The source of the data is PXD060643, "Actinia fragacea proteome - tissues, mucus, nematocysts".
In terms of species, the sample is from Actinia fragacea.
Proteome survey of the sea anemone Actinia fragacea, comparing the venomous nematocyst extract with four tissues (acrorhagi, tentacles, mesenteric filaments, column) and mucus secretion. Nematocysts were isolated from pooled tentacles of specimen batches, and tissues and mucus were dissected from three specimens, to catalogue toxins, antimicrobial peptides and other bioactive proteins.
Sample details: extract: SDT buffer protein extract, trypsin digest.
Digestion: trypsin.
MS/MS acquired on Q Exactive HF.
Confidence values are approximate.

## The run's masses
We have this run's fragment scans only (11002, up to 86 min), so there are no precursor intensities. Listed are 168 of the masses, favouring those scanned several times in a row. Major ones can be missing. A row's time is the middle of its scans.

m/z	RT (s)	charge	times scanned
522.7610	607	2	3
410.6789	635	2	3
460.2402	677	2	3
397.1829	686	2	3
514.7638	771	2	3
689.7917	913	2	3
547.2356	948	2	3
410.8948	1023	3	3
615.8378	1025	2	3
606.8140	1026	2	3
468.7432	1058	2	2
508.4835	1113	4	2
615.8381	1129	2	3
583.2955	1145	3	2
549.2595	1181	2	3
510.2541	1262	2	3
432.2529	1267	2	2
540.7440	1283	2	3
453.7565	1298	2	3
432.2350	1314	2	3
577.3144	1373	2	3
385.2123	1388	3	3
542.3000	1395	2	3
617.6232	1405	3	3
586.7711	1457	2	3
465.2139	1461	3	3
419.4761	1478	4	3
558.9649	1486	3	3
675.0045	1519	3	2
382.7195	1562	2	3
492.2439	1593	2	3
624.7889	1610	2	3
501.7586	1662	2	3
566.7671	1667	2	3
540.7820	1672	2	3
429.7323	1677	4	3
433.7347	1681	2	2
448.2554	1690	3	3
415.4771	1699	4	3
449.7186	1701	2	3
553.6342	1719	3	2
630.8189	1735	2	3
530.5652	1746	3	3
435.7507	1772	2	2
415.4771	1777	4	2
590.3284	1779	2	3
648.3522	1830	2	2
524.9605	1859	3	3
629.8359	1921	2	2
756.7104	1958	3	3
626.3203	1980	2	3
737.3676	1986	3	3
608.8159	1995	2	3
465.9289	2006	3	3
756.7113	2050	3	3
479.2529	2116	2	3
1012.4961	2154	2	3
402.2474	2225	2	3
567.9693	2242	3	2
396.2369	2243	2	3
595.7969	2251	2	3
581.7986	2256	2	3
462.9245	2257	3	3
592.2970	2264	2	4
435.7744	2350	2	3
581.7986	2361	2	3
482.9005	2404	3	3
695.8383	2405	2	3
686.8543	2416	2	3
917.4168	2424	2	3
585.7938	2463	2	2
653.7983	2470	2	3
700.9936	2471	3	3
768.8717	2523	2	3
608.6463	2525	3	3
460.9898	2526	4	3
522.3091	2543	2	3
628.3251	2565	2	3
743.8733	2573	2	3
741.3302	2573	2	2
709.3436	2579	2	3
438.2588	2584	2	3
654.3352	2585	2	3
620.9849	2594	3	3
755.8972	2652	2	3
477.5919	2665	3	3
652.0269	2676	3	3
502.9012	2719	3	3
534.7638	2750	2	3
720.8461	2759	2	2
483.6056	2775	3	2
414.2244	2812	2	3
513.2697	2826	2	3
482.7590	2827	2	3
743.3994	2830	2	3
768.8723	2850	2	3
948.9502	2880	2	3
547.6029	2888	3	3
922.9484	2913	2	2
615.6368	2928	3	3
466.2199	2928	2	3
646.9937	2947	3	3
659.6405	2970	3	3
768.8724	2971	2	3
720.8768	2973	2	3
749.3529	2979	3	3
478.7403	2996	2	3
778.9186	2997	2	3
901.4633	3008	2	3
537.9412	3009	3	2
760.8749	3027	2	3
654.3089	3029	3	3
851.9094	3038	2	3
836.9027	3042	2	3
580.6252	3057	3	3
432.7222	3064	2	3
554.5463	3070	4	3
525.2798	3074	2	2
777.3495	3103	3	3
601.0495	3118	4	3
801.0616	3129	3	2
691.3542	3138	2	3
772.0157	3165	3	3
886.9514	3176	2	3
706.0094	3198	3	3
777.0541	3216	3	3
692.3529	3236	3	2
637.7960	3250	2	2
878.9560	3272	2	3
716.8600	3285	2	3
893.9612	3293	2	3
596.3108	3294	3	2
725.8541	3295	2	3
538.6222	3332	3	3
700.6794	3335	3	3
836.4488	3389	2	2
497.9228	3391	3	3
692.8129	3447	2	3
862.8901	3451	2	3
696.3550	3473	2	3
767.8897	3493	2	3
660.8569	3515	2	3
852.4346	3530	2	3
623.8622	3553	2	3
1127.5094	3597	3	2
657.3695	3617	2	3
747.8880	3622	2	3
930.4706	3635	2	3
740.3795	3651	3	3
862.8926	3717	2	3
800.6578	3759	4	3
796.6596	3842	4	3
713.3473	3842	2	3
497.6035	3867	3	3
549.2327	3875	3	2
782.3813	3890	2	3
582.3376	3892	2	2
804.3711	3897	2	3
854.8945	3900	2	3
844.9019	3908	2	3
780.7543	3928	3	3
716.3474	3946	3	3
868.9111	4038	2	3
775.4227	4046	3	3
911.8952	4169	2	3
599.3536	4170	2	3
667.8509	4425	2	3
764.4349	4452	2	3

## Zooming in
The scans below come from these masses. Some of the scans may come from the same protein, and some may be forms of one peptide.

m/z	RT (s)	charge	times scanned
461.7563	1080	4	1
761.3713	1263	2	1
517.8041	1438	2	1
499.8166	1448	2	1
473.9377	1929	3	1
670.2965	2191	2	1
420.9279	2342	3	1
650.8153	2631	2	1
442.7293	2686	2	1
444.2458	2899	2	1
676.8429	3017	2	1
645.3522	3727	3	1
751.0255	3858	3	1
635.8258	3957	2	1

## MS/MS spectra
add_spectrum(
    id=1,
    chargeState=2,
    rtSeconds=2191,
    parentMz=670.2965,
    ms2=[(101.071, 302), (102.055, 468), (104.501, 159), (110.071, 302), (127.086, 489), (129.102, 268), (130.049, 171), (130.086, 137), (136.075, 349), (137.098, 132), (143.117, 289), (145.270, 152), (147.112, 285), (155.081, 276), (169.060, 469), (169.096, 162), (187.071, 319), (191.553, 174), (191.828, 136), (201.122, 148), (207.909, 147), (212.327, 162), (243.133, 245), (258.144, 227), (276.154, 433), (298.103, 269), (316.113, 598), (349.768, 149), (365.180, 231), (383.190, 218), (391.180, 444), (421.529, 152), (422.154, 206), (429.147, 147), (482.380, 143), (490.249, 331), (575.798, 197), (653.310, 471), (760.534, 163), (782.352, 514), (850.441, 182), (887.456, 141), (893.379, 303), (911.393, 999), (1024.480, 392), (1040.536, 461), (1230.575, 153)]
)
Peptide call: EGEIEEYVDEK
Estimated confidence: confident
Protein: Nesprin-1-like (LOC116308019, A0A6P8J3K3, Actinia tenebrosa)
Peak labels: a1+ = 102.055, y1-H2O+ = 129.102, y1-NH3+ = 130.086, imm. Y = 136.075, y1+ = 147.112, b2-H2O+ = 169.060, b2+ = 187.071, int. EI = 243.133, y2-H2O+ = 258.144, y2+ = 276.154, b3-H2O+ = 298.103, b3+ = 316.113, y3+ = 391.180, int. EEY = 422.154, y4+ = 490.249, y5+ = 653.310, y6+ = 782.352, y7-H2O+ = 893.379, y7+ = 911.393, y8+ = 1024.480

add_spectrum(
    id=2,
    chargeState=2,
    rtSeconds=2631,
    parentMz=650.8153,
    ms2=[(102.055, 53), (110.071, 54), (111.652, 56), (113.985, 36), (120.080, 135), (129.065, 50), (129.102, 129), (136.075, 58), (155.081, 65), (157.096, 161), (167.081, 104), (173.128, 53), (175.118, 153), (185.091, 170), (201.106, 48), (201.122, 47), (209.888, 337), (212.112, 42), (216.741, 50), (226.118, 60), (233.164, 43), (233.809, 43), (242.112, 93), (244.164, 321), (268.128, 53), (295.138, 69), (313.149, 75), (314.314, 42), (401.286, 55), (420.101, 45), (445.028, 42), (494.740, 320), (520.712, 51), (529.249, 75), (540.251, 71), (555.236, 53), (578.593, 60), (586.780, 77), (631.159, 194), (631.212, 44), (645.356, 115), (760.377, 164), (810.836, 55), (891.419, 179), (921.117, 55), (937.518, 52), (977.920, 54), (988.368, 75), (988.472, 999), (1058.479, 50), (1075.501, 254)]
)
Peptide call: AGPSPMDEDILR
Estimated confidence: confident
Protein: Nesprin-1-like (LOC116308019, A0A6P8J3K3, Actinia tenebrosa)
Peak labels: imm. E = 102.055, b2+ = 129.065, int. GP = 155.081, int. PS-CO = 157.096, int. PS-H2O = 167.081, y1+ = 175.118, int. PS = 185.091, b3+ = 226.118, int. GPS = 242.112, b4-H2O+ = 295.138, b4+ = 313.149, y3+ = 401.286, y8++ = 494.740, y9-H2O++ = 529.249, y10++ = 586.780, y5+ = 645.356, y6+ = 760.377, y7+ = 891.419, y8+ = 988.472, y9-NH3+ = 1058.479, y9+ = 1075.501

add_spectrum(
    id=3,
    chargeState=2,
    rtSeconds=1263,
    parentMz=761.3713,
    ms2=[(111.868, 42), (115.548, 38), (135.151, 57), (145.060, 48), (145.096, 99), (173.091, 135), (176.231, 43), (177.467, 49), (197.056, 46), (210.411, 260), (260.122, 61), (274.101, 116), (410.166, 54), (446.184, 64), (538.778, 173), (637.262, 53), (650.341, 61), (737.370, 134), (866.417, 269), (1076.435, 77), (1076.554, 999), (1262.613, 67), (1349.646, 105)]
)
Peptide call: TASGEPIESSTTVSR
Estimated confidence: probable
Protein: Nesprin-1-like (LOC116308019, A0A6P8J3K3, Actinia tenebrosa)
Peak labels: int. SG = 145.060, a2+ = 145.096, b2+ = 173.091, b3+ = 260.122, int. SGE = 274.101, b5+ = 446.184, y10++ = 538.778, y6+ = 650.341, y7+ = 737.370, y8+ = 866.417, y10+ = 1076.554, y12+ = 1262.613, y13+ = 1349.646

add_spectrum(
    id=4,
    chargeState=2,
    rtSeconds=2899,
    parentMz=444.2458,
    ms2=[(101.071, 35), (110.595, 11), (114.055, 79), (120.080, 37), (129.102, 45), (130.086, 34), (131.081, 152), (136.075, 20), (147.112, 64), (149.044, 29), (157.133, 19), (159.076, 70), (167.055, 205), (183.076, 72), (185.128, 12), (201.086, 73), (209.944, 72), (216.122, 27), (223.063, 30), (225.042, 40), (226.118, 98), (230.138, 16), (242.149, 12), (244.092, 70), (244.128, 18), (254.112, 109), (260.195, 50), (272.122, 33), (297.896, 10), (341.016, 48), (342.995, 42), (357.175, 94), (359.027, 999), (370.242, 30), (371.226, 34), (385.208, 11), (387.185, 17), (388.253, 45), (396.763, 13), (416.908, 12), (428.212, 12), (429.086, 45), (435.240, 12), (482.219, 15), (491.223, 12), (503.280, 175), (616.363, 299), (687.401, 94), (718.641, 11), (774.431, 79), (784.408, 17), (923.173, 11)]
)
Peptide call: [+42.0106]-ASALDQLK
Estimated confidence: confident
Protein: Transaldolase (LOC116300238, A0A6P8IA19, Actinia tenebrosa)
Peak labels: imm. Q = 101.071, b1+ = 114.055, y1-H2O+ = 129.102, y1-NH3+ = 130.086, y1+ = 147.112, b2-H2O+ = 183.076, b2+ = 201.086, a3+ = 244.128, b3-H2O+ = 254.112, y2+ = 260.195, b3+ = 272.122, int. LDQ = 357.175, y3-H2O+ = 370.242, y3-NH3+ = 371.226, b4+ = 385.208, int. SALD = 387.185, y3+ = 388.253, int. ALDQ = 428.212, prec-H2O++ = 435.240, b5-H2O+ = 482.219, y4+ = 503.280, y5+ = 616.363, y6+ = 687.401, y7+ = 774.431

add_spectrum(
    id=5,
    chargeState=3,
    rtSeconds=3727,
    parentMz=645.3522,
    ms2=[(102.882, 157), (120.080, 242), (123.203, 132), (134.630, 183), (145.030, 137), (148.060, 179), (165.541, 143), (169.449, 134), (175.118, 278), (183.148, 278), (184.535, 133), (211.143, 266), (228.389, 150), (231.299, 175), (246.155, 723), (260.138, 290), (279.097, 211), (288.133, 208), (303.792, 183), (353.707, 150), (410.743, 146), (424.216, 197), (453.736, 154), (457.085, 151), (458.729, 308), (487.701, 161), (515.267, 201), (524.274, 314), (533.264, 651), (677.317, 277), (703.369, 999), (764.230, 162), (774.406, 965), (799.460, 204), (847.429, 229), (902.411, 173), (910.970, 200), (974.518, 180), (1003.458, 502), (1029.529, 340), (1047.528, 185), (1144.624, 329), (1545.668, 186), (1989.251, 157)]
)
Peptide call: LPVDDHIGISIAGLTADAR
Estimated confidence: confident
Protein: Proteasome subunit alpha type (LOC116300557, A0A6P8ICJ1, Actinia tenebrosa)
Peak labels: y1+ = 175.118, a2+ = 183.148, b2+ = 211.143, y2+ = 246.155, b8++ = 424.216, b10-H2O++ = 515.267, b10++ = 524.274, y5+ = 533.264, b6+ = 677.317, y7+ = 703.369, y8+ = 774.406, b8+ = 847.429, y18++ = 910.970, y10+ = 974.518, b10-H2O+ = 1029.529, y12+ = 1144.624

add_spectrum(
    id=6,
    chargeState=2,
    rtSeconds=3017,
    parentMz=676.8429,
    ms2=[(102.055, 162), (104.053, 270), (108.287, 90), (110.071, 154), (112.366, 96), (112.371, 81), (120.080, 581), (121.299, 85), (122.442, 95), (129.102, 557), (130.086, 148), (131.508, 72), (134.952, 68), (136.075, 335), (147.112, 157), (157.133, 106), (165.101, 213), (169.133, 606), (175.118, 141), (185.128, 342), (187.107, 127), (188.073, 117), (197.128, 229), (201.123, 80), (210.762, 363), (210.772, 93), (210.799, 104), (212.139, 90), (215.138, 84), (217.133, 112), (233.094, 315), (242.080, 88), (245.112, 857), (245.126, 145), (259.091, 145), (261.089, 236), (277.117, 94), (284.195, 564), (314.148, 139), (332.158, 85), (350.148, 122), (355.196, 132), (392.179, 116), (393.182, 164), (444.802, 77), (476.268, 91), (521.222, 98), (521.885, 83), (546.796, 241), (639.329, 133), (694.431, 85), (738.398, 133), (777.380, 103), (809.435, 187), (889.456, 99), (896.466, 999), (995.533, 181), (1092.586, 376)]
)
Peptide call: MEPVSAVYDTIK
Estimated confidence: confident
Protein: Nesprin-1-like (LOC116308019, A0A6P8J3K3, Actinia tenebrosa)
Peak labels: imm. E = 102.055, imm. M = 104.053, y1-H2O+ = 129.102, y1-NH3+ = 130.086, imm. Y = 136.075, y1+ = 147.112, a2+ = 233.094, b2+ = 261.089, int. PVSA = 355.196, y4+ = 476.268, y10++ = 546.796, y5+ = 639.329, y6+ = 738.398, y7+ = 809.435, y8+ = 896.466, y9+ = 995.533, y10+ = 1092.586

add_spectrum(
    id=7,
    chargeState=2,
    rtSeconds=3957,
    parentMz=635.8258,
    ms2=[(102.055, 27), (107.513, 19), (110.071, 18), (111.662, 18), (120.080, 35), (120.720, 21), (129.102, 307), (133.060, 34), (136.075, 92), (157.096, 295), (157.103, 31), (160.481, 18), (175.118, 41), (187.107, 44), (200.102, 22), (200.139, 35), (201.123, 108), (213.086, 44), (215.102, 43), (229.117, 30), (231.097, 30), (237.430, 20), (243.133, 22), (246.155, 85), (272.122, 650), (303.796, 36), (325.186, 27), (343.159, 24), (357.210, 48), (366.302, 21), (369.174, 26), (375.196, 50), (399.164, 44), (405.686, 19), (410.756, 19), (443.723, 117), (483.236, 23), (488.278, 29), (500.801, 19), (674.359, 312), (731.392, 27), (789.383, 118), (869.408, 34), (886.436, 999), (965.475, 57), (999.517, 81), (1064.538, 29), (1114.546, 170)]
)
Peptide call: GVDLPDWLEAR
Estimated confidence: confident
Protein: Nesprin-1-like (LOC116308019, A0A6P8J3K3, Actinia tenebrosa)
Peak labels: imm. E = 102.055, a2+ = 129.102, b2+ = 157.096, y1+ = 175.118, int. VD-CO = 187.107, int. DL-CO = 201.123, int. PD = 213.086, int. VD = 215.102, int. DL = 229.117, int. LE = 243.133, y2+ = 246.155, b3+ = 272.122, y3+ = 375.196, int. PDW = 399.164, y7++ = 443.723, y4+ = 488.278, y5+ = 674.359, y6+ = 789.383, y7-NH3+ = 869.408, y7+ = 886.436, y8+ = 999.517, y9+ = 1114.546

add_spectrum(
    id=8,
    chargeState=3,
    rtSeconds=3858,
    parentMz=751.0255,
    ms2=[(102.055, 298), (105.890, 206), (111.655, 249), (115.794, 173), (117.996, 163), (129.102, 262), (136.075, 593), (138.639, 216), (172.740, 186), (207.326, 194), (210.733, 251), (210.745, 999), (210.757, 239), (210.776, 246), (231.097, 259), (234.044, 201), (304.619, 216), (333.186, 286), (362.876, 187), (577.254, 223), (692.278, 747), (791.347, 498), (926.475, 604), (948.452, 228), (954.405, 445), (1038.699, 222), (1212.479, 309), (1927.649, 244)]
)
Peptide call: TELKPDELIEEYVDEDGTR
Estimated confidence: probable
Protein: Nesprin-1-like (LOC116308019, A0A6P8J3K3, Actinia tenebrosa)
Peak labels: imm. E = 102.055, imm. Y = 136.075, b2+ = 231.097, y3+ = 333.186, y5+ = 577.254, y6+ = 692.278, y7+ = 791.347, b8+ = 926.475, y8+ = 954.405, y10+ = 1212.479

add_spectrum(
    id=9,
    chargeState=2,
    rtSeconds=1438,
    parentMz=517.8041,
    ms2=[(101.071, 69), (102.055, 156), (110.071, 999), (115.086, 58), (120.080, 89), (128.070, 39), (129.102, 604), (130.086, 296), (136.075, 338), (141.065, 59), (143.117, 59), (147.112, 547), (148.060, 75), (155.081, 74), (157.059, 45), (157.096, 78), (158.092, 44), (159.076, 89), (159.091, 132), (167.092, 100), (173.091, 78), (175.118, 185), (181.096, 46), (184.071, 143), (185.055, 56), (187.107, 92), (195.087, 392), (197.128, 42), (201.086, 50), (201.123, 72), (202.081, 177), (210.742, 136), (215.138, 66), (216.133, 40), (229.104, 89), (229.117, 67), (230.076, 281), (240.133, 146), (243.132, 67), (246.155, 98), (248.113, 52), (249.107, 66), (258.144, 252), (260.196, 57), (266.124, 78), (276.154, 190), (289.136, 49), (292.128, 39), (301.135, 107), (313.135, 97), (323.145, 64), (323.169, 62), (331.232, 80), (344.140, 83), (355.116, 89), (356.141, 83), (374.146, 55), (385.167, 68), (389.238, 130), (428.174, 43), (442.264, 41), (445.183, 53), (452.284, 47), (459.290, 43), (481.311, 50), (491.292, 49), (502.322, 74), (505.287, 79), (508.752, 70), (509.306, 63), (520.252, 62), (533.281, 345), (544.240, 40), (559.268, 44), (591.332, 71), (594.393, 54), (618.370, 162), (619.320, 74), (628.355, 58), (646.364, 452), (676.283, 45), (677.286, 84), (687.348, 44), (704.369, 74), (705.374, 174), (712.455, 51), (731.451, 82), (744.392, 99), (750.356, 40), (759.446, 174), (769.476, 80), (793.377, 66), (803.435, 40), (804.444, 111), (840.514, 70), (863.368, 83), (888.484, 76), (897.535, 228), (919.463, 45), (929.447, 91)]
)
Peptide call: HGAGPLLLEK
Estimated confidence: confident
Protein: Mucin-5AC-like (LOC116289460, A0A6P8H780, Actinia tenebrosa)
Peak labels: imm. E = 102.055, imm. H = 110.071, y1-H2O+ = 129.102, y1-NH3+ = 130.086, y1+ = 147.112, int. GP = 155.081, a2+ = 167.092, b2+ = 195.087, int. LE-CO = 215.138, int. LE = 243.132, b3-H2O+ = 248.113, y2-H2O+ = 258.144, b3+ = 266.124, y2+ = 276.154, b4+ = 323.145, y3+ = 389.238, y4+ = 502.322, a6+ = 505.287, b6+ = 533.281, a7+ = 618.370, b7-H2O+ = 628.355, b7+ = 646.364, y6+ = 712.455, a8+ = 731.451, b8+ = 759.446, y7+ = 769.476, y8+ = 840.514, b9+ = 888.484, y9+ = 897.535

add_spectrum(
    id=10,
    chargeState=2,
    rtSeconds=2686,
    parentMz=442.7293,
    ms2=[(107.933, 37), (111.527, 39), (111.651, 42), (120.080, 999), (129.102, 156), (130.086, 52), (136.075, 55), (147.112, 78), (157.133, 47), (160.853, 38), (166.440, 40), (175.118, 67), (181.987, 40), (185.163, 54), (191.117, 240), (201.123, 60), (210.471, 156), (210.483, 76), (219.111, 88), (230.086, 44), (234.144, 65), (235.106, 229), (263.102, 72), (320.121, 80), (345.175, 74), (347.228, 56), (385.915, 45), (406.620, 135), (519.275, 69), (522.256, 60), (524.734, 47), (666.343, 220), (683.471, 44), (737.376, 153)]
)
Peptide call: FAFGDLSK
Estimated confidence: confident
Protein: receptor protein-tyrosine kinase (LOC116305773, A0A6P8IWU4, Actinia tenebrosa)
Peak labels: imm. F = 120.080, y1-H2O+ = 129.102, y1-NH3+ = 130.086, y1+ = 147.112, a2+ = 191.117, int. LS = 201.123, b2+ = 219.111, y2+ = 234.144, int. FGD = 320.121, y3+ = 347.228, y5+ = 519.275, y6+ = 666.343, y7+ = 737.376

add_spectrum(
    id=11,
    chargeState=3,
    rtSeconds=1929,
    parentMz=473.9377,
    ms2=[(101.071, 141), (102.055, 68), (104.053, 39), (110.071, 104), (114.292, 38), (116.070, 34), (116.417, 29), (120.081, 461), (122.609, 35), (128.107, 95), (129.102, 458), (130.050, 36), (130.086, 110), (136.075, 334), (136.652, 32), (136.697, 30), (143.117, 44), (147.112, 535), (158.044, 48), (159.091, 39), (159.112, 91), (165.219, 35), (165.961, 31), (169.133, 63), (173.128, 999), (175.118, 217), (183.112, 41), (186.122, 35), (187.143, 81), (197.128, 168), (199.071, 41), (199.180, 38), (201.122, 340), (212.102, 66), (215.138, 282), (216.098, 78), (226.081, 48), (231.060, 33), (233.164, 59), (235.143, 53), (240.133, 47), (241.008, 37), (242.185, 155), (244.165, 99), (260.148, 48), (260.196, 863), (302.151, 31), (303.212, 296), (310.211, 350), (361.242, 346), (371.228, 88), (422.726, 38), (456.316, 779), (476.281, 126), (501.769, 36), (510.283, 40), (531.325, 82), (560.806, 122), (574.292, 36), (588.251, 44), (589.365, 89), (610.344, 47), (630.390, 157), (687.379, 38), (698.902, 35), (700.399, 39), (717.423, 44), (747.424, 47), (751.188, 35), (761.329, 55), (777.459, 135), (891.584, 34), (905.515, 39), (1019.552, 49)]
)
Peptide call: TVVTNQFVLDKR
Estimated confidence: confident
Protein: Nesprin-1-like (LOC116308019, A0A6P8J3K3, Actinia tenebrosa)
Peak labels: imm. Q = 101.071, imm. F = 120.081, a2+ = 173.128, y1+ = 175.118, b2-H2O+ = 183.112, b2+ = 201.122, y2+ = 303.212, y8-NH3++ = 501.769, y8++ = 510.283, y4+ = 531.325, y9++ = 560.806, y10++ = 610.344, y5+ = 630.390, y6+ = 777.459, y7+ = 905.515, y8+ = 1019.552

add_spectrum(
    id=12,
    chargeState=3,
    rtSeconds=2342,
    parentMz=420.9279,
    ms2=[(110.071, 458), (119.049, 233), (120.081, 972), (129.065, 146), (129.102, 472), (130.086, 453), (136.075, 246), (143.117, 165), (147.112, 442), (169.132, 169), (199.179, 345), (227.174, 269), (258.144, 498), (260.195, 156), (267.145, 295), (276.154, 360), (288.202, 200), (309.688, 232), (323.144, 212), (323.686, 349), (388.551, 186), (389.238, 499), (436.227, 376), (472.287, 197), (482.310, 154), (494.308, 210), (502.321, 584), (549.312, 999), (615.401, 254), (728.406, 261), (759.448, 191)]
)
Relative to scan 9, this peptide measures about 226.17 Da heavier. The peaks in common include that scan's y1+, y2+, y3+ and y4+. Shifted by that mass: that scan's b4+ to 549.312 (b6+ here), b6+ to 759.448 (b8+ here).
Peptide call: LLHGAGPLLLEK
Estimated confidence: confident
Protein: Mucin-5AC-like (LOC116289460, A0A6P8H780, Actinia tenebrosa)
Peak labels: imm. H = 110.071, int. GA = 129.065, y1-H2O+ = 129.102, y1-NH3+ = 130.086, y1+ = 147.112, a2+ = 199.179, b2+ = 227.174, y2-H2O+ = 258.144, y2+ = 276.154, int. HGAG = 323.144, b7++ = 323.686, y3+ = 389.238, y4+ = 502.321, b6+ = 549.312, y5+ = 615.401, b8+ = 759.448

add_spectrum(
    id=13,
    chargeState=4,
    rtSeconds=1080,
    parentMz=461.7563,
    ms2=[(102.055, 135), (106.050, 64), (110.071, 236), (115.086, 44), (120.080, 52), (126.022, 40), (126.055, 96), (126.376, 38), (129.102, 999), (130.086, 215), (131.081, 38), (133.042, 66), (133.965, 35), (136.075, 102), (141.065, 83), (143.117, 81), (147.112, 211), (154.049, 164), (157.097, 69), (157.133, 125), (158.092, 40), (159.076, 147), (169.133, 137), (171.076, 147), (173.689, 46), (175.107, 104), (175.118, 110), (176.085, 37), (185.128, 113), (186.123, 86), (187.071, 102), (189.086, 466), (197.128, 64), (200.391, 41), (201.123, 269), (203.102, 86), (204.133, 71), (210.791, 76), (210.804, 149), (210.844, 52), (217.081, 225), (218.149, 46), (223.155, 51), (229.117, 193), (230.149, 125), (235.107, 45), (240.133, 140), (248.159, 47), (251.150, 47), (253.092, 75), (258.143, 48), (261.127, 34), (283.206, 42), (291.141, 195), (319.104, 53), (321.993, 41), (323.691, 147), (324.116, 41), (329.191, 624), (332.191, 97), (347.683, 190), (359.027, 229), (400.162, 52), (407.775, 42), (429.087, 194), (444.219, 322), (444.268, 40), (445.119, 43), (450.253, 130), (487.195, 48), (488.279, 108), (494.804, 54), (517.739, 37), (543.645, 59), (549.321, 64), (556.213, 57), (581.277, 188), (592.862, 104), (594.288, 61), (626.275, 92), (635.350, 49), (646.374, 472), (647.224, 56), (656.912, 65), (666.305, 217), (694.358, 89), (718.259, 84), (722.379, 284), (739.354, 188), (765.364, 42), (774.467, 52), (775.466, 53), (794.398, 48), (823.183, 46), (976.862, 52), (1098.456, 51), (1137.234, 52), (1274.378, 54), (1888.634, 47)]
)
Peptide call: SEGEEKPVTLKPVTTTK
Estimated confidence: confident
Protein: Bleomycin hydrolase (LOC116295917, A0A6P8I4L2, Actinia tenebrosa)
Peak labels: imm. E = 102.055, y1-H2O+ = 129.102, y1-NH3+ = 130.086, y1+ = 147.112, y3++ = 175.107, a2+ = 189.086, b2+ = 217.081, y2-H2O+ = 230.149, y2+ = 248.159, y6++ = 323.691, y4+ = 450.253, y9++ = 494.804, y5+ = 549.321, y11++ = 592.862, y6+ = 646.374, y12++ = 656.912, y7+ = 774.467

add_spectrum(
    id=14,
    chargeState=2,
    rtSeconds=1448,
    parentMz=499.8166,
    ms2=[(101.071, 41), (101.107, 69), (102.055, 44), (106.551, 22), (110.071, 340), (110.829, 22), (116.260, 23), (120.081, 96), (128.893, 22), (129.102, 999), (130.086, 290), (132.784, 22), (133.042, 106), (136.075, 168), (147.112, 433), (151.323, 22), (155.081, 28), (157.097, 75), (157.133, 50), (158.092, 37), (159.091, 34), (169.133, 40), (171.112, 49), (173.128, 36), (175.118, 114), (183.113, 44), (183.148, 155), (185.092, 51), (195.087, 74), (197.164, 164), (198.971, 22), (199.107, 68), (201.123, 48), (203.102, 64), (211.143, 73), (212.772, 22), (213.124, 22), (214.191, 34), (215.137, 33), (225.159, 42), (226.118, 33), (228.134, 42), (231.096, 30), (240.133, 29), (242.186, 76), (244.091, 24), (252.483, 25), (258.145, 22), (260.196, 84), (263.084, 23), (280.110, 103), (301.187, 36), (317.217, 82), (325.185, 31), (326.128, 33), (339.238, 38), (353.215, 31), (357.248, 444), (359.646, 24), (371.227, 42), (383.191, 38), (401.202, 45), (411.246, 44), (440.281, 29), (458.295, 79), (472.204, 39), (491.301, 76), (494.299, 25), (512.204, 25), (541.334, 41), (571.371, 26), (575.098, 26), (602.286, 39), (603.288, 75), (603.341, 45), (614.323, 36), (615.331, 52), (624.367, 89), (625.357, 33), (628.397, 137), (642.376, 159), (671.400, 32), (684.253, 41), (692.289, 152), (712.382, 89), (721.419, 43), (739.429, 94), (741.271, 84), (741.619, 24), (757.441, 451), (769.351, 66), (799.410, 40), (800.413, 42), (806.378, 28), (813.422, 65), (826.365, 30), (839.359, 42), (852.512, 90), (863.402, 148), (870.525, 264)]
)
Peptide call: KIEGLTPLK
Estimated confidence: confident
Protein: Bleomycin hydrolase (LOC116295917, A0A6P8I4L2, Actinia tenebrosa)
Peak labels: a1+ = 101.107, imm. E = 102.055, y1-H2O+ = 129.102, y1-NH3+ = 130.086, y1+ = 147.112, a2+ = 214.191, b2-NH3+ = 225.159, b2+ = 242.186, y2+ = 260.196, y3-H2O+ = 339.238, b3-H2O+ = 353.215, y3+ = 357.248, b3+ = 371.227, int. EGLT = 401.202, y4-H2O+ = 440.281, y4+ = 458.295, prec-NH3++ = 491.301, b5+ = 541.334, y5+ = 571.371, b6-H2O+ = 624.367, b6-NH3+ = 625.357, y6+ = 628.397, b6+ = 642.376, b7-H2O+ = 721.419, b7+ = 739.429, y7+ = 757.441, b8+ = 852.512, y8+ = 870.525
Likely interfering peptide: HGMWGDGLK, 2+, precursor 500.74. Ions: b2+ = 195.087, y3+ = 317.217, b3+ = 326.128, b4+ = 512.204, b6+ = 684.253, b7+ = 741.271, y7+ = 806.378, y8+ = 863.402

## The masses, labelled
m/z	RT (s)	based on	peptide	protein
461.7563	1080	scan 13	SEGEEKPVTLKPVTTTK	Bleomycin hydrolase (A0A6P8I4L2)
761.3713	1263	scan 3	TASGEPIESSTTVSR	Nesprin-1-like (A0A6P8J3K3)
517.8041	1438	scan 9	HGAGPLLLEK	Mucin-5AC-like (A0A6P8H780)
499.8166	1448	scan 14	KIEGLTPLK	Bleomycin hydrolase (A0A6P8I4L2)
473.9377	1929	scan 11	TVVTNQFVLDKR	Nesprin-1-like (A0A6P8J3K3)
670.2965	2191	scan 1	EGEIEEYVDEK	Nesprin-1-like (A0A6P8J3K3)
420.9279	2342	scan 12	LLHGAGPLLLEK	Mucin-5AC-like (A0A6P8H780)
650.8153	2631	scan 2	AGPSPMDEDILR	Nesprin-1-like (A0A6P8J3K3)
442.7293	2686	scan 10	FAFGDLSK	receptor protein-tyrosine kinase (A0A6P8IWU4)
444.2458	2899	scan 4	[+42.0106]-ASALDQLK	Transaldolase (A0A6P8IA19)
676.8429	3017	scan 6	MEPVSAVYDTIK	Nesprin-1-like (A0A6P8J3K3)
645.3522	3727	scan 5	LPVDDHIGISIAGLTADAR	Proteasome subunit alpha type (A0A6P8ICJ1)
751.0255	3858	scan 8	TELKPDELIEEYVDEDGTR	Nesprin-1-like (A0A6P8J3K3)
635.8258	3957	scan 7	GVDLPDWLEAR	Nesprin-1-like (A0A6P8J3K3)

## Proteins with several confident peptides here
- Scans 1, 2, 3, 6, 7, 8 and 11: 7 peptides of Nesprin-1-like (LOC116308019, A0A6P8J3K3, Actinia tenebrosa). These scans cover residues 529-540, 554-568, 2428-2438, 2532-2543, 2698-2716, 2987-2997 and 10015-10026 of its 13081 residues.
- Scans 9 and 12: 2 peptides of Mucin-5AC-like (LOC116289460, A0A6P8H780, Actinia tenebrosa). These scans cover residues 651-662 of its 1165 residues.
- Scans 13 and 14: 2 peptides of Bleomycin hydrolase (LOC116295917, A0A6P8I4L2, Actinia tenebrosa). These scans cover residues 249-257 and 401-417 of its 488 residues.